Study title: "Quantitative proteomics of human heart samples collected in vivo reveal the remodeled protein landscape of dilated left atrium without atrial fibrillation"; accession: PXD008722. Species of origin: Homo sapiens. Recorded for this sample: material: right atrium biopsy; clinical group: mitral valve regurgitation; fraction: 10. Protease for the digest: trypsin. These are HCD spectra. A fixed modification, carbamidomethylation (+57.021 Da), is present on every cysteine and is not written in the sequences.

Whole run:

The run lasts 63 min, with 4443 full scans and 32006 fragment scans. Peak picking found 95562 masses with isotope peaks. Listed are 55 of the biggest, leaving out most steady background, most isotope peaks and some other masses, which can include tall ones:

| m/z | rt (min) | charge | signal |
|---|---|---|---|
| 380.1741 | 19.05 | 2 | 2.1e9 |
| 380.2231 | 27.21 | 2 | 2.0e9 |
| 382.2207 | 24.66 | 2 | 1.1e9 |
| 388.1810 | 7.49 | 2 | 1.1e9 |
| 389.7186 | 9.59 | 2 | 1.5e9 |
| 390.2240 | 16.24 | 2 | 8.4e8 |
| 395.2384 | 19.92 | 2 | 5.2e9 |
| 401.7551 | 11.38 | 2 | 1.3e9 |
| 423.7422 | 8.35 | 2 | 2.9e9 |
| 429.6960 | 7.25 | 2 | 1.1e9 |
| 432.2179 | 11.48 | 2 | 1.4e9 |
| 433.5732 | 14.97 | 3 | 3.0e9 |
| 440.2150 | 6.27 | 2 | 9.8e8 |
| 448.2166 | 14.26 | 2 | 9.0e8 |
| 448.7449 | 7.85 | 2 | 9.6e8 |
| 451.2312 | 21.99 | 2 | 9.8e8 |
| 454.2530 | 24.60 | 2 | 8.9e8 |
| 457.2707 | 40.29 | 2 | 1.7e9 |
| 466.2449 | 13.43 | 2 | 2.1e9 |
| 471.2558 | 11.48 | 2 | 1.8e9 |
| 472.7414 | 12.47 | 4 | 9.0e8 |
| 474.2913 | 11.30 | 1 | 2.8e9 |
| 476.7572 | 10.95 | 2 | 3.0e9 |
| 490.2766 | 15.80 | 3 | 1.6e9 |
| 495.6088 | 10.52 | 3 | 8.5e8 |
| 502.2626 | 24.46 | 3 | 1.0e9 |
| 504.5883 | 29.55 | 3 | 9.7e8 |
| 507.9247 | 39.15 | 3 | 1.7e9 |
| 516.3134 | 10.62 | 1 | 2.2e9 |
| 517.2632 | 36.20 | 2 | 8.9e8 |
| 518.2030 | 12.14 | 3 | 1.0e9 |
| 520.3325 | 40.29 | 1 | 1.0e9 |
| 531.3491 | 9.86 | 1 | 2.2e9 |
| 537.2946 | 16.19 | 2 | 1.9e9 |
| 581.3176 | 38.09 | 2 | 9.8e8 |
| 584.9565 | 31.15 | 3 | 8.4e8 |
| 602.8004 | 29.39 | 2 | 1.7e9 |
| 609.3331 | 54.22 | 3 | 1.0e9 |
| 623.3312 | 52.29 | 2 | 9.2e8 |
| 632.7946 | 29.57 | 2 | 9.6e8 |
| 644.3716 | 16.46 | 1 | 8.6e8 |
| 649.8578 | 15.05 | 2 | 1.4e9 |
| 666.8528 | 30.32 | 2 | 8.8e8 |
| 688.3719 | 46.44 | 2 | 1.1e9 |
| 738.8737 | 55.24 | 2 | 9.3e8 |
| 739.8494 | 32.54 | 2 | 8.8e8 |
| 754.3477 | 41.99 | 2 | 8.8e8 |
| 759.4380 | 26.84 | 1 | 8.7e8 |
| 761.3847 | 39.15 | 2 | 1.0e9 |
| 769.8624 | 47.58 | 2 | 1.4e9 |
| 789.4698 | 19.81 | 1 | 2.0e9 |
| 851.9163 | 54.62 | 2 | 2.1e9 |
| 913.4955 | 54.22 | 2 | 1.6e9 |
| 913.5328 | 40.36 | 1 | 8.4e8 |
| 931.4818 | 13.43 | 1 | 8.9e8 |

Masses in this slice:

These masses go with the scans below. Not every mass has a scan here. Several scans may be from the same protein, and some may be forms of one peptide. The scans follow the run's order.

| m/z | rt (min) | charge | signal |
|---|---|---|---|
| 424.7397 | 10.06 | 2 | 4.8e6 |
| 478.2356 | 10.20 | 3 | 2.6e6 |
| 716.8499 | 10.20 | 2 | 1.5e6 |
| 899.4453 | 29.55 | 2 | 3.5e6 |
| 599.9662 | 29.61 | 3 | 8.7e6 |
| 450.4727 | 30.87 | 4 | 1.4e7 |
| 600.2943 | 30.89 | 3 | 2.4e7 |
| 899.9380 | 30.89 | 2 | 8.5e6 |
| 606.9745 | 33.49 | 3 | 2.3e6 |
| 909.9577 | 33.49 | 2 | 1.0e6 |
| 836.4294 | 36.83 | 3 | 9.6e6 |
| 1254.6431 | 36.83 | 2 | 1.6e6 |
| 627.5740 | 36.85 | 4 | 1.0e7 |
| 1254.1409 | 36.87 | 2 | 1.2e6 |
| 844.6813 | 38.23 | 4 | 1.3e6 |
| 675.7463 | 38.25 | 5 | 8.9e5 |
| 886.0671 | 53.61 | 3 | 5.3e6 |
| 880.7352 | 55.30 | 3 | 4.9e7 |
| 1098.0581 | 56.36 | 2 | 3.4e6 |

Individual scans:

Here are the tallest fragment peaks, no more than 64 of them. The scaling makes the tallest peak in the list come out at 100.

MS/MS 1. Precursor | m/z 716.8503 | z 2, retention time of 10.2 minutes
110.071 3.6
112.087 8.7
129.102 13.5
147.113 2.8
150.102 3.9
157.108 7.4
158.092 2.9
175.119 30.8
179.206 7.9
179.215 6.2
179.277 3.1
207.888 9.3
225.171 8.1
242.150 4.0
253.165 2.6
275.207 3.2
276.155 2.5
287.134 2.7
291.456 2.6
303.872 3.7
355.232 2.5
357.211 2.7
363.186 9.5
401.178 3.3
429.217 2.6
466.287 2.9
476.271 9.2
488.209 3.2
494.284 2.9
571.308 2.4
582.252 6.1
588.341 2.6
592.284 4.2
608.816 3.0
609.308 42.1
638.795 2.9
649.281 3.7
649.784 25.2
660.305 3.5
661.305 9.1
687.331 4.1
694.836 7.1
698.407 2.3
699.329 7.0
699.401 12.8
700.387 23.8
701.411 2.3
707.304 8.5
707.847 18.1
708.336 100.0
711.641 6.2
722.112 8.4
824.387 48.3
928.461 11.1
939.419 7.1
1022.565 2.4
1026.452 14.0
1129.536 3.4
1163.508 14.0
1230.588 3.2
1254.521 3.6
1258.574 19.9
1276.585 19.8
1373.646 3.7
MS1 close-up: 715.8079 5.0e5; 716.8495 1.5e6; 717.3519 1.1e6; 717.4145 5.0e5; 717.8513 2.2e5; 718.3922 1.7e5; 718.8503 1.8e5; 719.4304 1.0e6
Putative peptide: RIHSDTFASGGER
Estimated confidence: secure, 99%
Protein: TGF-beta-activated kinase 1 and MAP3K7-binding protein 1 (TAB1, Q15750)
Fragment annotation:
precursor-NH3²⁺ 708.336
y8 824.387
b5 609.308
y1 175.119
b12 1258.574
y12 1276.585
precursor-H2O²⁺ 707.847
y11 1163.508
y10 1026.452
b8 928.461
b4-H2O 476.271
imm(R-NH3) 112.087
y1-H2O 157.108
y9 939.419
y11²⁺ 582.252
b5-NH3 592.284
imm(H) 110.071
b11 1129.536
y4-NH3 401.178
y5-NH3 488.209
a12 1230.588
b4 494.284
a4 466.287
y12²⁺ 638.795
y1-NH3 158.092
y2-NH3 287.134
b7²⁺ 429.217
b2-NH3 253.165

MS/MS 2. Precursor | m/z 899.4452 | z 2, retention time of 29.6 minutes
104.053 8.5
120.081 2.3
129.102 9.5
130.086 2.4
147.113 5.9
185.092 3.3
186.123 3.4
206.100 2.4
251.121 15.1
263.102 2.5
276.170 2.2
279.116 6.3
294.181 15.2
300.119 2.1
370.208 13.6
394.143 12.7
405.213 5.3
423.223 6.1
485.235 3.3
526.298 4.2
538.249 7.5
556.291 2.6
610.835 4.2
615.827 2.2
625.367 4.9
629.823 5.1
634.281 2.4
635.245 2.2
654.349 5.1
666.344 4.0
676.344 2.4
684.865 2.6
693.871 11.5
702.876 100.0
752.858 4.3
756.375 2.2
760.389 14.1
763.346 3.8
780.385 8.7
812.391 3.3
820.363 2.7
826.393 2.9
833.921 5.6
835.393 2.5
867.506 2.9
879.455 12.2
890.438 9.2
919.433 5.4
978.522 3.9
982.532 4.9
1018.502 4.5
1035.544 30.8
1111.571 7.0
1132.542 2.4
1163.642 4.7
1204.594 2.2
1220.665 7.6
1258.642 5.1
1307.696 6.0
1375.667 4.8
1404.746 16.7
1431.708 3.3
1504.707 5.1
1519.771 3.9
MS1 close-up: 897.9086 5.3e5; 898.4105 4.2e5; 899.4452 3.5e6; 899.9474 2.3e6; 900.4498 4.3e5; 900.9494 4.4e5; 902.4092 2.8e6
Putative peptide: MFDPSGKGVVNKDEFK
Estimated confidence: secure, 99%
Protein: Myosin regulatory light chain 2, atrial isoform (MYL7, Q01449)
Fragment annotation:
y13²⁺ 702.876
y9 1035.544
y13 1404.746
y2 294.181
a2 251.121
y14²⁺ 760.389
int(PSGK) 370.208
b3 394.143
y7 879.455
y13-H2O²⁺ 693.871
y1-H2O 129.102
precursor-H2O²⁺ 890.438
y6 780.385
imm(M) 104.053
y11 1220.665
y4 538.249
b2 279.116
y3 423.223
y12 1307.696
y1 147.113
y15²⁺ 833.921
b9 919.433
y3-H2O 405.213
b14 1504.707
y12²⁺ 654.349
b13 1375.667
y10 1163.642
b10 1018.502
b14²⁺ 752.858
int(PSGKGV) 526.298
y11²⁺ 610.835
y5 666.344
y8 978.522
y14 1519.771
b7 763.346
int(GK) 186.123
int(PS) 185.092
b15²⁺ 826.393
b8 820.363
int(FD) 263.102
b11 1132.542
y1-NH3 130.086
imm(F) 120.081
y2-H2O 276.170
b6 635.245
int(DPS) 300.119

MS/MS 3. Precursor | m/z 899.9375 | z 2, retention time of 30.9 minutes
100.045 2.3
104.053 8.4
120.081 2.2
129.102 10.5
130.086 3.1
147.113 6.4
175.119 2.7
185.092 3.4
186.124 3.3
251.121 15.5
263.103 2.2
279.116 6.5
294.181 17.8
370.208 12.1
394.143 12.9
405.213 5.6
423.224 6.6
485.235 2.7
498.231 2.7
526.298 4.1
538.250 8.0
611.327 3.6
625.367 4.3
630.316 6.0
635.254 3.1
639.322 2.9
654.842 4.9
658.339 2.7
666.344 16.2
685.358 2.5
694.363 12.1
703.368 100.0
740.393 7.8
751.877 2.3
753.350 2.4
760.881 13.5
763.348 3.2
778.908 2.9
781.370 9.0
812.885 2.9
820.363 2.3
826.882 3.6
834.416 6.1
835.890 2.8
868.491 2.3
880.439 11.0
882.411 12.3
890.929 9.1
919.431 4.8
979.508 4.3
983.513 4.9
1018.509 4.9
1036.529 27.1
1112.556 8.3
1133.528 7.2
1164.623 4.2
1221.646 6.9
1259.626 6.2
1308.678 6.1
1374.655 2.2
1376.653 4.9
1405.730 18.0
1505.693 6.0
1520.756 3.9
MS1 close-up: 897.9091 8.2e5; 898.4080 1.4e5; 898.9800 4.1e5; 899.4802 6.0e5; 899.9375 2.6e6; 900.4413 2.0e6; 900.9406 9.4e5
Relative to scan 2, this peptide measures about 0.98 Da heavier. The peaks in common include that scan's b8, b9, b10, y1, y2, y3, y4 and y5. Shifted by that mass, divided by the ion's charge: scan 2's b11 to 1133.528, b13 to 1376.653, b14 to 1505.693, b14²⁺ to 753.350, b15²⁺ to 826.882.
Putative peptide: MFDPSGKGVVN[Deamidated]KDEFK
Estimated confidence: secure, 99%
Protein: Myosin regulatory light chain 2, atrial isoform (MYL7, Q01449)
Fragment annotation:
y13²⁺ 703.368
y9 1036.529
y13 1405.730
y2 294.181
y5 666.344
a2 251.121
y14²⁺ 760.881
b3 394.143
y13-H2O²⁺ 694.363
int(PSGK) 370.208
y7 880.439
y1-H2O 129.102
precursor-H2O²⁺ 890.929
y6 781.370
imm(M) 104.053
y4 538.250
b11 1133.528
y11 1221.646
y3 423.224
b2 279.116
y1 147.113
y12 1308.678
y15²⁺ 834.416
b14 1505.693
y3-H2O 405.213
b13 1376.653
b10 1018.509
y12²⁺ 654.842
b9 919.431
y8 979.508
y10 1164.623
int(PSGKGV) 526.298
y14 1520.756
b15²⁺ 826.882
y11²⁺ 611.327
int(PS) 185.092
int(GK) 186.124
b7 763.348
y1-NH3 130.086
b6 635.254
b14²⁺ 753.350
y14-H2O²⁺ 751.877
b8 820.363
int(FD) 263.103
imm(F) 120.081

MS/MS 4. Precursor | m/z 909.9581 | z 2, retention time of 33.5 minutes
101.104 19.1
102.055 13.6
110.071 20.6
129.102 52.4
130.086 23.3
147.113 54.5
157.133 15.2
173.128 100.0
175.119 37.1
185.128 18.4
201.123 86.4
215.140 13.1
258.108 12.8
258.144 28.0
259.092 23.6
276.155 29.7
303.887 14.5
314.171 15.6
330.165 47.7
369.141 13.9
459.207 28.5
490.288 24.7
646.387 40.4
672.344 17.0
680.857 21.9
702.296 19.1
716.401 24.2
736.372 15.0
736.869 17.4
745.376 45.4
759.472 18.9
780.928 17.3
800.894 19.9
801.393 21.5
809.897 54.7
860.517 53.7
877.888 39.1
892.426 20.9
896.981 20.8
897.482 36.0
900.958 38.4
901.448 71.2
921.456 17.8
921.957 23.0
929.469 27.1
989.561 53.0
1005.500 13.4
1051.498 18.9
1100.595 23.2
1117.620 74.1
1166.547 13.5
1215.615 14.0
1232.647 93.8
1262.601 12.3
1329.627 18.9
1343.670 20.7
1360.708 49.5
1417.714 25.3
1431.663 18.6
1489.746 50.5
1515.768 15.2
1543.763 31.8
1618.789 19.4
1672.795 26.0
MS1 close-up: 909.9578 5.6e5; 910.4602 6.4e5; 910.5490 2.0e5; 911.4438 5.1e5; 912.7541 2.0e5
Putative peptide: SLEEQDQETLRTLEK
Estimated confidence: secure, 99%
Protein: Nestin (NES, P48681)
Fragment annotation:
a2 173.128
y10 1232.647
b2 201.123
y9 1117.620
precursor-NH3²⁺ 901.448
y13²⁺ 809.897
y1 147.113
y7 860.517
y8 989.561
y1-H2O 129.102
y12 1489.746
y11 1360.708
b3 330.165
y12²⁺ 745.376
y5 646.387
precursor-H2O²⁺ 900.958
b13 1543.763
y2 276.155
b4 459.207
y2-H2O 258.144
b14 1672.795
y4 490.288
int(EE) 259.092
y1-NH3 130.086
y9-NH3 1100.595
y11²⁺ 680.857
y13-NH3²⁺ 801.393
y11-NH3 1343.670
y13-H2O²⁺ 800.894
y13 1618.789
b6 702.296
b11 1329.627
y6 759.472
y12-NH3²⁺ 736.869
y11-NH3²⁺ 672.344
a13 1515.768
y12-H2O²⁺ 736.372
y10-NH3 1215.615
imm(E) 102.055
int(TL) 215.140
int(EQ) 258.108

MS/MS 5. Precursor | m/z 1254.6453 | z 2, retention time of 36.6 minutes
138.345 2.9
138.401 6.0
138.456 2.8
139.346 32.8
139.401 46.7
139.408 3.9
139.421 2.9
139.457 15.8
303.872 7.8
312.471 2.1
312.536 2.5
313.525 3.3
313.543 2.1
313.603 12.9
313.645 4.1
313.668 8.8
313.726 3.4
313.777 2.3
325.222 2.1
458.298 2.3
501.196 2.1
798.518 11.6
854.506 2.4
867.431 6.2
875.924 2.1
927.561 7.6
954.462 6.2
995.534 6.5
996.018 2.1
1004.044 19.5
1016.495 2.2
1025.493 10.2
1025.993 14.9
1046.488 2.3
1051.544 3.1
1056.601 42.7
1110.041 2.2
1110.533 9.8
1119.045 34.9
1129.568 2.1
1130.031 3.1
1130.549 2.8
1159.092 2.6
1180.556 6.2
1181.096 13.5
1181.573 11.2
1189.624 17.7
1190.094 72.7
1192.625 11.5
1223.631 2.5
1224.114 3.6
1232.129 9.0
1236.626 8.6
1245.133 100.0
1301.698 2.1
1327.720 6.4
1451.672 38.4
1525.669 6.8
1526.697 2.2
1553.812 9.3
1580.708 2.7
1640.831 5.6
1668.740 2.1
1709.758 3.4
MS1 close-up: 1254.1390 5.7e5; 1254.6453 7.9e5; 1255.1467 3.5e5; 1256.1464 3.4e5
Putative peptide: ENQEPLRSPEVGDEEALRPLTK selected as M+1
Estimated confidence: secure, 99%
Protein: Nestin (NES, P48681)
Fragment annotation:
precursor-H2O²⁺ 1245.133
y9 1056.601
b13 1451.672
y18²⁺ 1004.044
y21²⁺ 1189.624
b18²⁺ M+1 1025.993
y7 798.518
b18²⁺ 1025.493
y14 1553.812
y8 927.561
y18-NH3²⁺ 995.534
y12 1327.720
b10 1180.556
b8 954.462
b7 867.431
y15 1640.831
b15 1709.758
b14 1580.708
y4 458.298
b18-H2O²⁺ 1016.495
b4 501.196

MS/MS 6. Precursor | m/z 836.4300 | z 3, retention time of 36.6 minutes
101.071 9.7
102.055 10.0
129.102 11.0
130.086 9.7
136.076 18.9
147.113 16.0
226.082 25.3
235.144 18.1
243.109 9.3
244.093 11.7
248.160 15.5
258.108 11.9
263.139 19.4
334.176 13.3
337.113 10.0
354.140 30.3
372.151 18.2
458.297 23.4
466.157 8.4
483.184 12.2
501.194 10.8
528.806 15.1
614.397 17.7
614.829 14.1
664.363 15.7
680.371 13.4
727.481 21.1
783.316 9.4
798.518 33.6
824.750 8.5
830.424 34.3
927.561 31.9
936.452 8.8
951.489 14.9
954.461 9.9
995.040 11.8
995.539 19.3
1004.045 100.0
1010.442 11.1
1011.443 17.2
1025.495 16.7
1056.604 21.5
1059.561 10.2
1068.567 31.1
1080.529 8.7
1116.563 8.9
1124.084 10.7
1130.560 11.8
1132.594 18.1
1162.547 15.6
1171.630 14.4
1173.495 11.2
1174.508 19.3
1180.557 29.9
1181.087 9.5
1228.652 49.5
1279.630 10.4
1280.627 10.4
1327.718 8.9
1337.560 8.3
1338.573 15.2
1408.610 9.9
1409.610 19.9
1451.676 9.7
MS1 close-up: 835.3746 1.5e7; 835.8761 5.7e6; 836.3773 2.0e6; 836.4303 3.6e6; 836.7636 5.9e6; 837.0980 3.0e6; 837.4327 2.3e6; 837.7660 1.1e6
Putative peptide: ENQEPLRSPEVGDEEALRPLTK
Estimated confidence: secure, 99%
Protein: Nestin (NES, P48681)
Fragment annotation:
y18²⁺ 1004.045
y11 1228.652
precursor-H2O³⁺ 830.424
y7 798.518
y8 927.561
y19²⁺ 1068.567
b3-H2O 354.140
b10 1180.557
b2-H2O 226.082
y4 458.297
y9 1056.604
y6 727.481
y18-NH3²⁺ 995.539
b3 372.151
y20²⁺ 1132.594
y5 614.397
b18²⁺ 1025.495
y1 147.113
y12²⁺ 664.363
b10-H2O 1162.547
y2 248.160
y9²⁺ 528.806
y10 1171.630
y11²⁺ 614.829
int(PLRSPE) 680.371
b4-H2O 483.184
int(QE) 258.108
y18-H2O²⁺ 995.040
b20²⁺ 1130.560
b2 244.093
y1-H2O 129.102
b4 501.194
y20-NH3²⁺ 1124.084
b11 M+1 1280.627
b11 1279.630
y19-H2O²⁺ 1059.561
a1 102.055
b8 954.461
y1-NH3 130.086
imm(Q) 101.071
b13 1451.676
b21²⁺ 1181.087
int(NQ) 243.109
y12 1327.718
b8-H2O 936.452

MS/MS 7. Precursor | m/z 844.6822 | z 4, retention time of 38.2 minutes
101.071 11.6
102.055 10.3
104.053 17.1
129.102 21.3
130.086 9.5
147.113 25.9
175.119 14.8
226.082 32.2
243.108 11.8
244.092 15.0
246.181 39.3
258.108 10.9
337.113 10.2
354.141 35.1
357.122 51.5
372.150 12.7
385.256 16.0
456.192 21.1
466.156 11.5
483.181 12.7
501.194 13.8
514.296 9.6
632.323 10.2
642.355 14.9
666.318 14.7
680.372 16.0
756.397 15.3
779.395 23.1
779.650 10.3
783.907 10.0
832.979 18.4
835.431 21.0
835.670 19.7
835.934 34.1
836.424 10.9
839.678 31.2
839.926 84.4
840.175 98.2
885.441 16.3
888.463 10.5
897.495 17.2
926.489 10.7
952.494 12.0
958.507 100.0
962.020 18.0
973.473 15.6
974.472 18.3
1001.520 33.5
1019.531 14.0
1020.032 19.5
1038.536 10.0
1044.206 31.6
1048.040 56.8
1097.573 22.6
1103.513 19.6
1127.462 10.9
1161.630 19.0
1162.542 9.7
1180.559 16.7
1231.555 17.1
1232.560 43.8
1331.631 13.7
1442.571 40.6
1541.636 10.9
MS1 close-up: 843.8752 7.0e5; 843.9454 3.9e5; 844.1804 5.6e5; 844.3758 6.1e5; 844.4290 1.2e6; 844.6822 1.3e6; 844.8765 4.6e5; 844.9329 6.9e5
Putative peptide: ENQEPLRSPEVGDEEALRPLTKENQEPLR selected as M+2
Estimated confidence: secure, 99%
Protein: Nestin (NES, P48681)
Fragment annotation:
y25³⁺ 958.507
precursor-NH3⁴⁺ M+1 840.175
precursor-NH3⁴⁺ 839.926
y18²⁺ 1048.040
b3-H2O 354.141
y26³⁺ 1001.520
b2-H2O 226.082
y27³⁺ 1044.206
precursor-H2O⁴⁺ 839.678
y19²⁺ 1097.573
y17²⁺ M+1 1020.032
y14²⁺ 832.979
y16²⁺ 962.020
y15²⁺ 897.495
b10 1180.559
y7 885.441
y3 385.256
int(PLRSPE) 680.372
y6 756.397
b2 244.092
y5 642.355
y1 175.119
y17²⁺ 1019.531
b4 501.194
b3 372.150
b4-H2O 483.181
int(NQ) 243.108
imm(Q) 101.071
int(QE) 258.108
y22³⁺ 836.424
y23³⁺ 888.463
a1 102.055
b10-H2O 1162.542
y4 514.296

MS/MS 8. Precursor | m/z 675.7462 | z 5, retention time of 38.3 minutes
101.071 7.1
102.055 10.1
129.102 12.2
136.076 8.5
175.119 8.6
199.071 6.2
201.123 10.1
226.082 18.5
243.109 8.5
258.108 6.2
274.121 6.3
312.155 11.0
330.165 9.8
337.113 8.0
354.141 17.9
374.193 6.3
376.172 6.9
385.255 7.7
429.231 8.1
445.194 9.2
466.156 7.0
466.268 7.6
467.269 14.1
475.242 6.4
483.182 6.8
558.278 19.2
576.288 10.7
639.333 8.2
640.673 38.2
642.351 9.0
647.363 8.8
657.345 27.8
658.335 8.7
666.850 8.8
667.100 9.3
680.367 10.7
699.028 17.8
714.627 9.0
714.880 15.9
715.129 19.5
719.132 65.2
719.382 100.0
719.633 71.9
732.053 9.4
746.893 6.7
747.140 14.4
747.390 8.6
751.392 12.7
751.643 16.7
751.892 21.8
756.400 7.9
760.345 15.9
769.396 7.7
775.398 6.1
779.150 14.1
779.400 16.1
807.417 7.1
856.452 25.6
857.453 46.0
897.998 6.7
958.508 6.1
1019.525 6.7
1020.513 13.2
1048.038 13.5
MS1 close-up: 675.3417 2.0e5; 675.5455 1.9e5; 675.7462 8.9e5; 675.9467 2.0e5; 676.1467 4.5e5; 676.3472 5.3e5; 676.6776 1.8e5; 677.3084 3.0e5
Putative peptide: ENQEPLRSPEVGDEEALRPLTKENQEPLR selected as M+1
Estimated confidence: probable, 90%
Protein: Nestin (NES, P48681)
Fragment annotation:
b2-H2O 226.082
b3-H2O 354.141
y18³⁺ 699.028
y18²⁺ 1048.038
a1 102.055
y19³⁺ 732.053
y5 642.351
y1 175.119
y6 756.400
y3 385.255
imm(Q) 101.071
y21³⁺ 807.417
b4-H2O 483.182
y17²⁺ 1019.525
y25³⁺ 958.508

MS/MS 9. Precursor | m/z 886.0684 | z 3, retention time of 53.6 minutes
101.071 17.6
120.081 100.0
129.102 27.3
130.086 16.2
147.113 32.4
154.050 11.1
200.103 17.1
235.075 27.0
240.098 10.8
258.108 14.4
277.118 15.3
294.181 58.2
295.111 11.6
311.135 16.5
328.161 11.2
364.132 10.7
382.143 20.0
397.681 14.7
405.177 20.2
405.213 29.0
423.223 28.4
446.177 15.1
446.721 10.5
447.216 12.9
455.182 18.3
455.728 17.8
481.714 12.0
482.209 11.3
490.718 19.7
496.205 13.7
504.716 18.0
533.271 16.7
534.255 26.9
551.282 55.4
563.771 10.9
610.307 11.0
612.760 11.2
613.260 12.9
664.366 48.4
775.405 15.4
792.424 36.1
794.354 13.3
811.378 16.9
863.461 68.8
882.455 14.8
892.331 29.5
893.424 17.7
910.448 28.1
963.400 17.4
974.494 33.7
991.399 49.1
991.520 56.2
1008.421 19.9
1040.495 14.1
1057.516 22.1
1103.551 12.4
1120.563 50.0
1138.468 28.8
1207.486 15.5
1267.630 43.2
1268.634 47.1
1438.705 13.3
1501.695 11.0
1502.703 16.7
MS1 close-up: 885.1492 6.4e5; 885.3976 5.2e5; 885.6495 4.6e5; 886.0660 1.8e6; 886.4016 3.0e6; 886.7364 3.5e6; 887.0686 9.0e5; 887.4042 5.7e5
Putative peptide: QAQRGS[Phospho]SNVFSM[Oxidation]FEQAQIQEFK
Estimated confidence: favoured, 65%
Close rivals: QAQRGSS[Phospho]NVFSM[Oxidation]FEQAQIQEFK - outside chance, 35%
The peaks do not settle the modification site.
Protein: Myosin regulatory light chain 2, atrial isoform (MYL7, Q01449)
Fragment annotation for the first candidate:
imm(F) 120.081
y7 863.461
y2 294.181
y8 991.520
y4 551.282
y9 1120.563
b9-NH3 991.399
y5 664.366
y10 M+1 1268.634
y10 1267.630
y6 792.424
y8-NH3 974.494
y1 147.113
b8-NH3 892.331
y3-H2O 405.213
b10-NH3 1138.468
y3 423.223
b9-H3PO4 910.448
y1-H2O 129.102
int(SM[Oxidation]) 235.075
y4-NH3 534.255
b10-H3PO4 1057.516
int(FEQ) 405.177
int(FSM[Oxidation]) 382.143
b9 1008.421
b8²⁺ 455.182
b9²⁺ 504.716
b9-H3PO4²⁺ 455.728
a1 101.071
b2 200.103
b8-H3PO4 811.378
y12 M+1 1502.703
y4-H2O 533.271
b3-NH3 311.135
y1-NH3 130.086
y6-NH3 775.405
int(FE) 277.118
b8-H2O²⁺ 446.177
int(EQ) 258.108
b9-NH3²⁺ 496.205
b11-H2O²⁺ M+1 613.260
int(M[Oxidation]F) 295.111
b3 328.161
b11-H2O²⁺ 612.760
b6-H3PO4 610.307
y12 1501.695
int(EQ-H2O) 240.098
int(FSM[Oxidation]-H2O) 364.132

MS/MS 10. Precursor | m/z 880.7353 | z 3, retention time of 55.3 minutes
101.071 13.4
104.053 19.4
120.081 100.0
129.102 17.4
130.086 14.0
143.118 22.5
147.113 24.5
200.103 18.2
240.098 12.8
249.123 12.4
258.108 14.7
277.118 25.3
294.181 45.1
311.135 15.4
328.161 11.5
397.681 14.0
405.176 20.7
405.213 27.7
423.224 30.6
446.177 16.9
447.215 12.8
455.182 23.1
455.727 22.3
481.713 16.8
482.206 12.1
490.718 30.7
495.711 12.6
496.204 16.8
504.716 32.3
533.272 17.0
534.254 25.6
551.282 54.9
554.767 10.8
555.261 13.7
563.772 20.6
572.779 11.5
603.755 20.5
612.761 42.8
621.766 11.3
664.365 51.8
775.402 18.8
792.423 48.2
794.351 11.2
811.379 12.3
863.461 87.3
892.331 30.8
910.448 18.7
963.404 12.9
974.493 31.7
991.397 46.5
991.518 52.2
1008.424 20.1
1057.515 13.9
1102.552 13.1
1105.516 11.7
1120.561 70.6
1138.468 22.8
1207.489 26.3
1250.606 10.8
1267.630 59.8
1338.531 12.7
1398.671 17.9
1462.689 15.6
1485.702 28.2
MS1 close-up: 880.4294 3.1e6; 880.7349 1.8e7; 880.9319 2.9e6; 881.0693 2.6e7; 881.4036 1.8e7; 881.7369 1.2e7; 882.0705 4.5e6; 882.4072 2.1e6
Putative peptide: QAQRGS[Phospho]SNVFSMFEQAQIQEFK
Estimated confidence: favoured, 65%
Close rivals: QAQRGSS[Phospho]NVFSMFEQAQIQEFK - outside chance, 30%
The peaks do not settle the modification site.
Protein: Myosin regulatory light chain 2, atrial isoform (MYL7, Q01449)
Fragment annotation for the first candidate:
imm(F) 120.081
y7 863.461
y9 1120.561
y10 1267.630
y4 551.282
y8 991.518
y5 664.365
y6 792.423
b9-NH3 991.397
y2 294.181
b11-H2O²⁺ 612.761
b9²⁺ 504.716
y8-NH3 974.493
b8-NH3 892.331
y3 423.224
y12 1485.702
y3-H2O 405.213
y4-NH3 534.254
int(FE) 277.118
y1 147.113
b8²⁺ 455.182
b10-NH3 1138.468
b9-H3PO4²⁺ 455.727
int(FEQ) 405.176
b9 1008.424
imm(M) 104.053
y6-NH3 775.402
b9-H3PO4 910.448
b2 200.103
y11 1398.671
y1-H2O 129.102
y4-H2O 533.272
b8-H2O²⁺ 446.177
b9-NH3²⁺ 496.204
b3-NH3 311.135
int(EQ) 258.108
y1-NH3 130.086
b10-H3PO4 1057.515
a1 101.071
y9-H2O 1102.552
int(EQ-H2O) 240.098
b9-H2O²⁺ 495.711
int(FE-CO) 249.123
b8-H3PO4 811.379
b11-H3PO4²⁺ 572.779
b3 328.161
b11²⁺ 621.766
y10-NH3 1250.606

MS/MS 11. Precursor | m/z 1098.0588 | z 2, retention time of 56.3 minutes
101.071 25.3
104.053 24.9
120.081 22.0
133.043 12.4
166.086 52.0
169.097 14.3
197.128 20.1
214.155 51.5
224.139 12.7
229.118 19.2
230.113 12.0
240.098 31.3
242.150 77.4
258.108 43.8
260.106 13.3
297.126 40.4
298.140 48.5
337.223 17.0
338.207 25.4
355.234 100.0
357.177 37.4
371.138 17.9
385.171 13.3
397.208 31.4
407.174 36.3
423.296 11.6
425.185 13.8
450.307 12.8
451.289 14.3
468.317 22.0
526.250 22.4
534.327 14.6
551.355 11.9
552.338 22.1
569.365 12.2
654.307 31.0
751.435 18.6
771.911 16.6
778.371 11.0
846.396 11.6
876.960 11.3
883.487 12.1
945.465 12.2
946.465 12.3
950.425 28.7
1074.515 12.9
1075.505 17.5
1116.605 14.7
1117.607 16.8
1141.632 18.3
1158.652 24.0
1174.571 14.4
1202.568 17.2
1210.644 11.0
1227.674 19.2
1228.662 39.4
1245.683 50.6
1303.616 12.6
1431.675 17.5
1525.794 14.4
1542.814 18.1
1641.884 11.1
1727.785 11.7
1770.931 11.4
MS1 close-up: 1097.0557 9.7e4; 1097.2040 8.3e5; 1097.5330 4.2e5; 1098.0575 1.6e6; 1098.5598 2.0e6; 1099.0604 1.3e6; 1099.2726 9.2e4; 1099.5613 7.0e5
Putative peptide: QLLLTQADKFSPAEVEQMF
Estimated confidence: secure, 99%
Protein: Myosin regulatory light chain 2, atrial isoform (MYL7, Q01449)
Fragment annotation:
b3 355.234
b2 242.150
y1 166.086
a2 214.155
b11 1245.683
int(PAE) 298.140
int(EQ) 258.108
y2 297.126
b11-NH3 1228.662
int(VEQ) 357.177
y3-H2O 407.174
int(PAEV) 397.208
int(EQ-H2O) 240.098
int(PAEVEQ) 654.307
y8 950.425
b3-NH3 338.207
a1 101.071
imm(M) 104.053
b10 1158.652
int(PAEVE) 526.250
b5-NH3 552.338
b4 468.317
imm(F) 120.081
int(EV) 229.118
b11-H2O 1227.674
b7-NH3 751.435
b10-NH3 1141.632
b14 1542.814
b3-H2O 337.223
b14²⁺ 771.911
b14-NH3 1525.794
int(PA) 169.097
b4-NH3 451.289
y3 425.185
int(SPAE) 385.171
int(QM) 260.106
b4-H2O 450.307
b2-H2O 224.139
b5 569.365
b8 883.487
int(TQ) 230.113
b5-H2O 551.355
y15 1727.785
b16 1770.931
b16-H2O²⁺ 876.960
b15 1641.884

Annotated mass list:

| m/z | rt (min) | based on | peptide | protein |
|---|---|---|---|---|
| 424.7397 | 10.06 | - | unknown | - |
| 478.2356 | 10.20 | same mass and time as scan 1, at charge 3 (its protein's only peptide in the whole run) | RIHSDTFASGGER | TAB1 (rests on one peptide) |
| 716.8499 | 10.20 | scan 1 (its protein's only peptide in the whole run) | RIHSDTFASGGER | TAB1 (rests on one peptide) |
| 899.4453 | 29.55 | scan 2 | MFDPSGKGVVNKDEFK | MYL7 |
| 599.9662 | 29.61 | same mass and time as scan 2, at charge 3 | MFDPSGKGVVNKDEFK | MYL7 |
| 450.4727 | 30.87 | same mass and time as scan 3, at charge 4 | MFDPSGKGVVN[Deamidated]KDEFK | MYL7 |
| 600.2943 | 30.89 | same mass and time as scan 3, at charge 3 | MFDPSGKGVVN[Deamidated]KDEFK | MYL7 |
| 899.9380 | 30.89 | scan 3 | MFDPSGKGVVN[Deamidated]KDEFK | MYL7 |
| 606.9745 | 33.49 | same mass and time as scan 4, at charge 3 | SLEEQDQETLRTLEK | NES |
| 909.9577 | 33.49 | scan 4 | SLEEQDQETLRTLEK | NES |
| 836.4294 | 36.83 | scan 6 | ENQEPLRSPEVGDEEALRPLTK | NES |
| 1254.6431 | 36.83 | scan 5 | ENQEPLRSPEVGDEEALRPLTK selected as M+1 | NES |
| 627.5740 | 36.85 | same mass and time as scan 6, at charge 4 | ENQEPLRSPEVGDEEALRPLTK | NES |
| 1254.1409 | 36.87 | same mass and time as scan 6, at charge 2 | ENQEPLRSPEVGDEEALRPLTK | NES |
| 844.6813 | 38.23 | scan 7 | ENQEPLRSPEVGDEEALRPLTKENQEPLR selected as M+2 | NES |
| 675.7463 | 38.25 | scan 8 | ENQEPLRSPEVGDEEALRPLTKENQEPLR selected as M+1 | NES |
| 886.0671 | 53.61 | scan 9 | QAQRGS[Phospho]SNVFSM[Oxidation]FEQAQIQEFK (site uncertain) | MYL7 |
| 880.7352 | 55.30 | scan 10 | QAQRGS[Phospho]SNVFSMFEQAQIQEFK (site uncertain) | MYL7 |
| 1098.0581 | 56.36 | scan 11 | QLLLTQADKFSPAEVEQMF | MYL7 |

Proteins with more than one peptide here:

- Scans 2, 3, 9, 10 and 11: 3 peptides of Myosin regulatory light chain 2, atrial isoform (MYL7, Q01449). These scans cover residues 17-38 and 113-147 of its 175 residues.
- Scans 4, 5, 6, 7 and 8: 3 peptides of Nestin (NES, P48681). These scans cover residues 673-701 and 746-760 of its 1621 residues.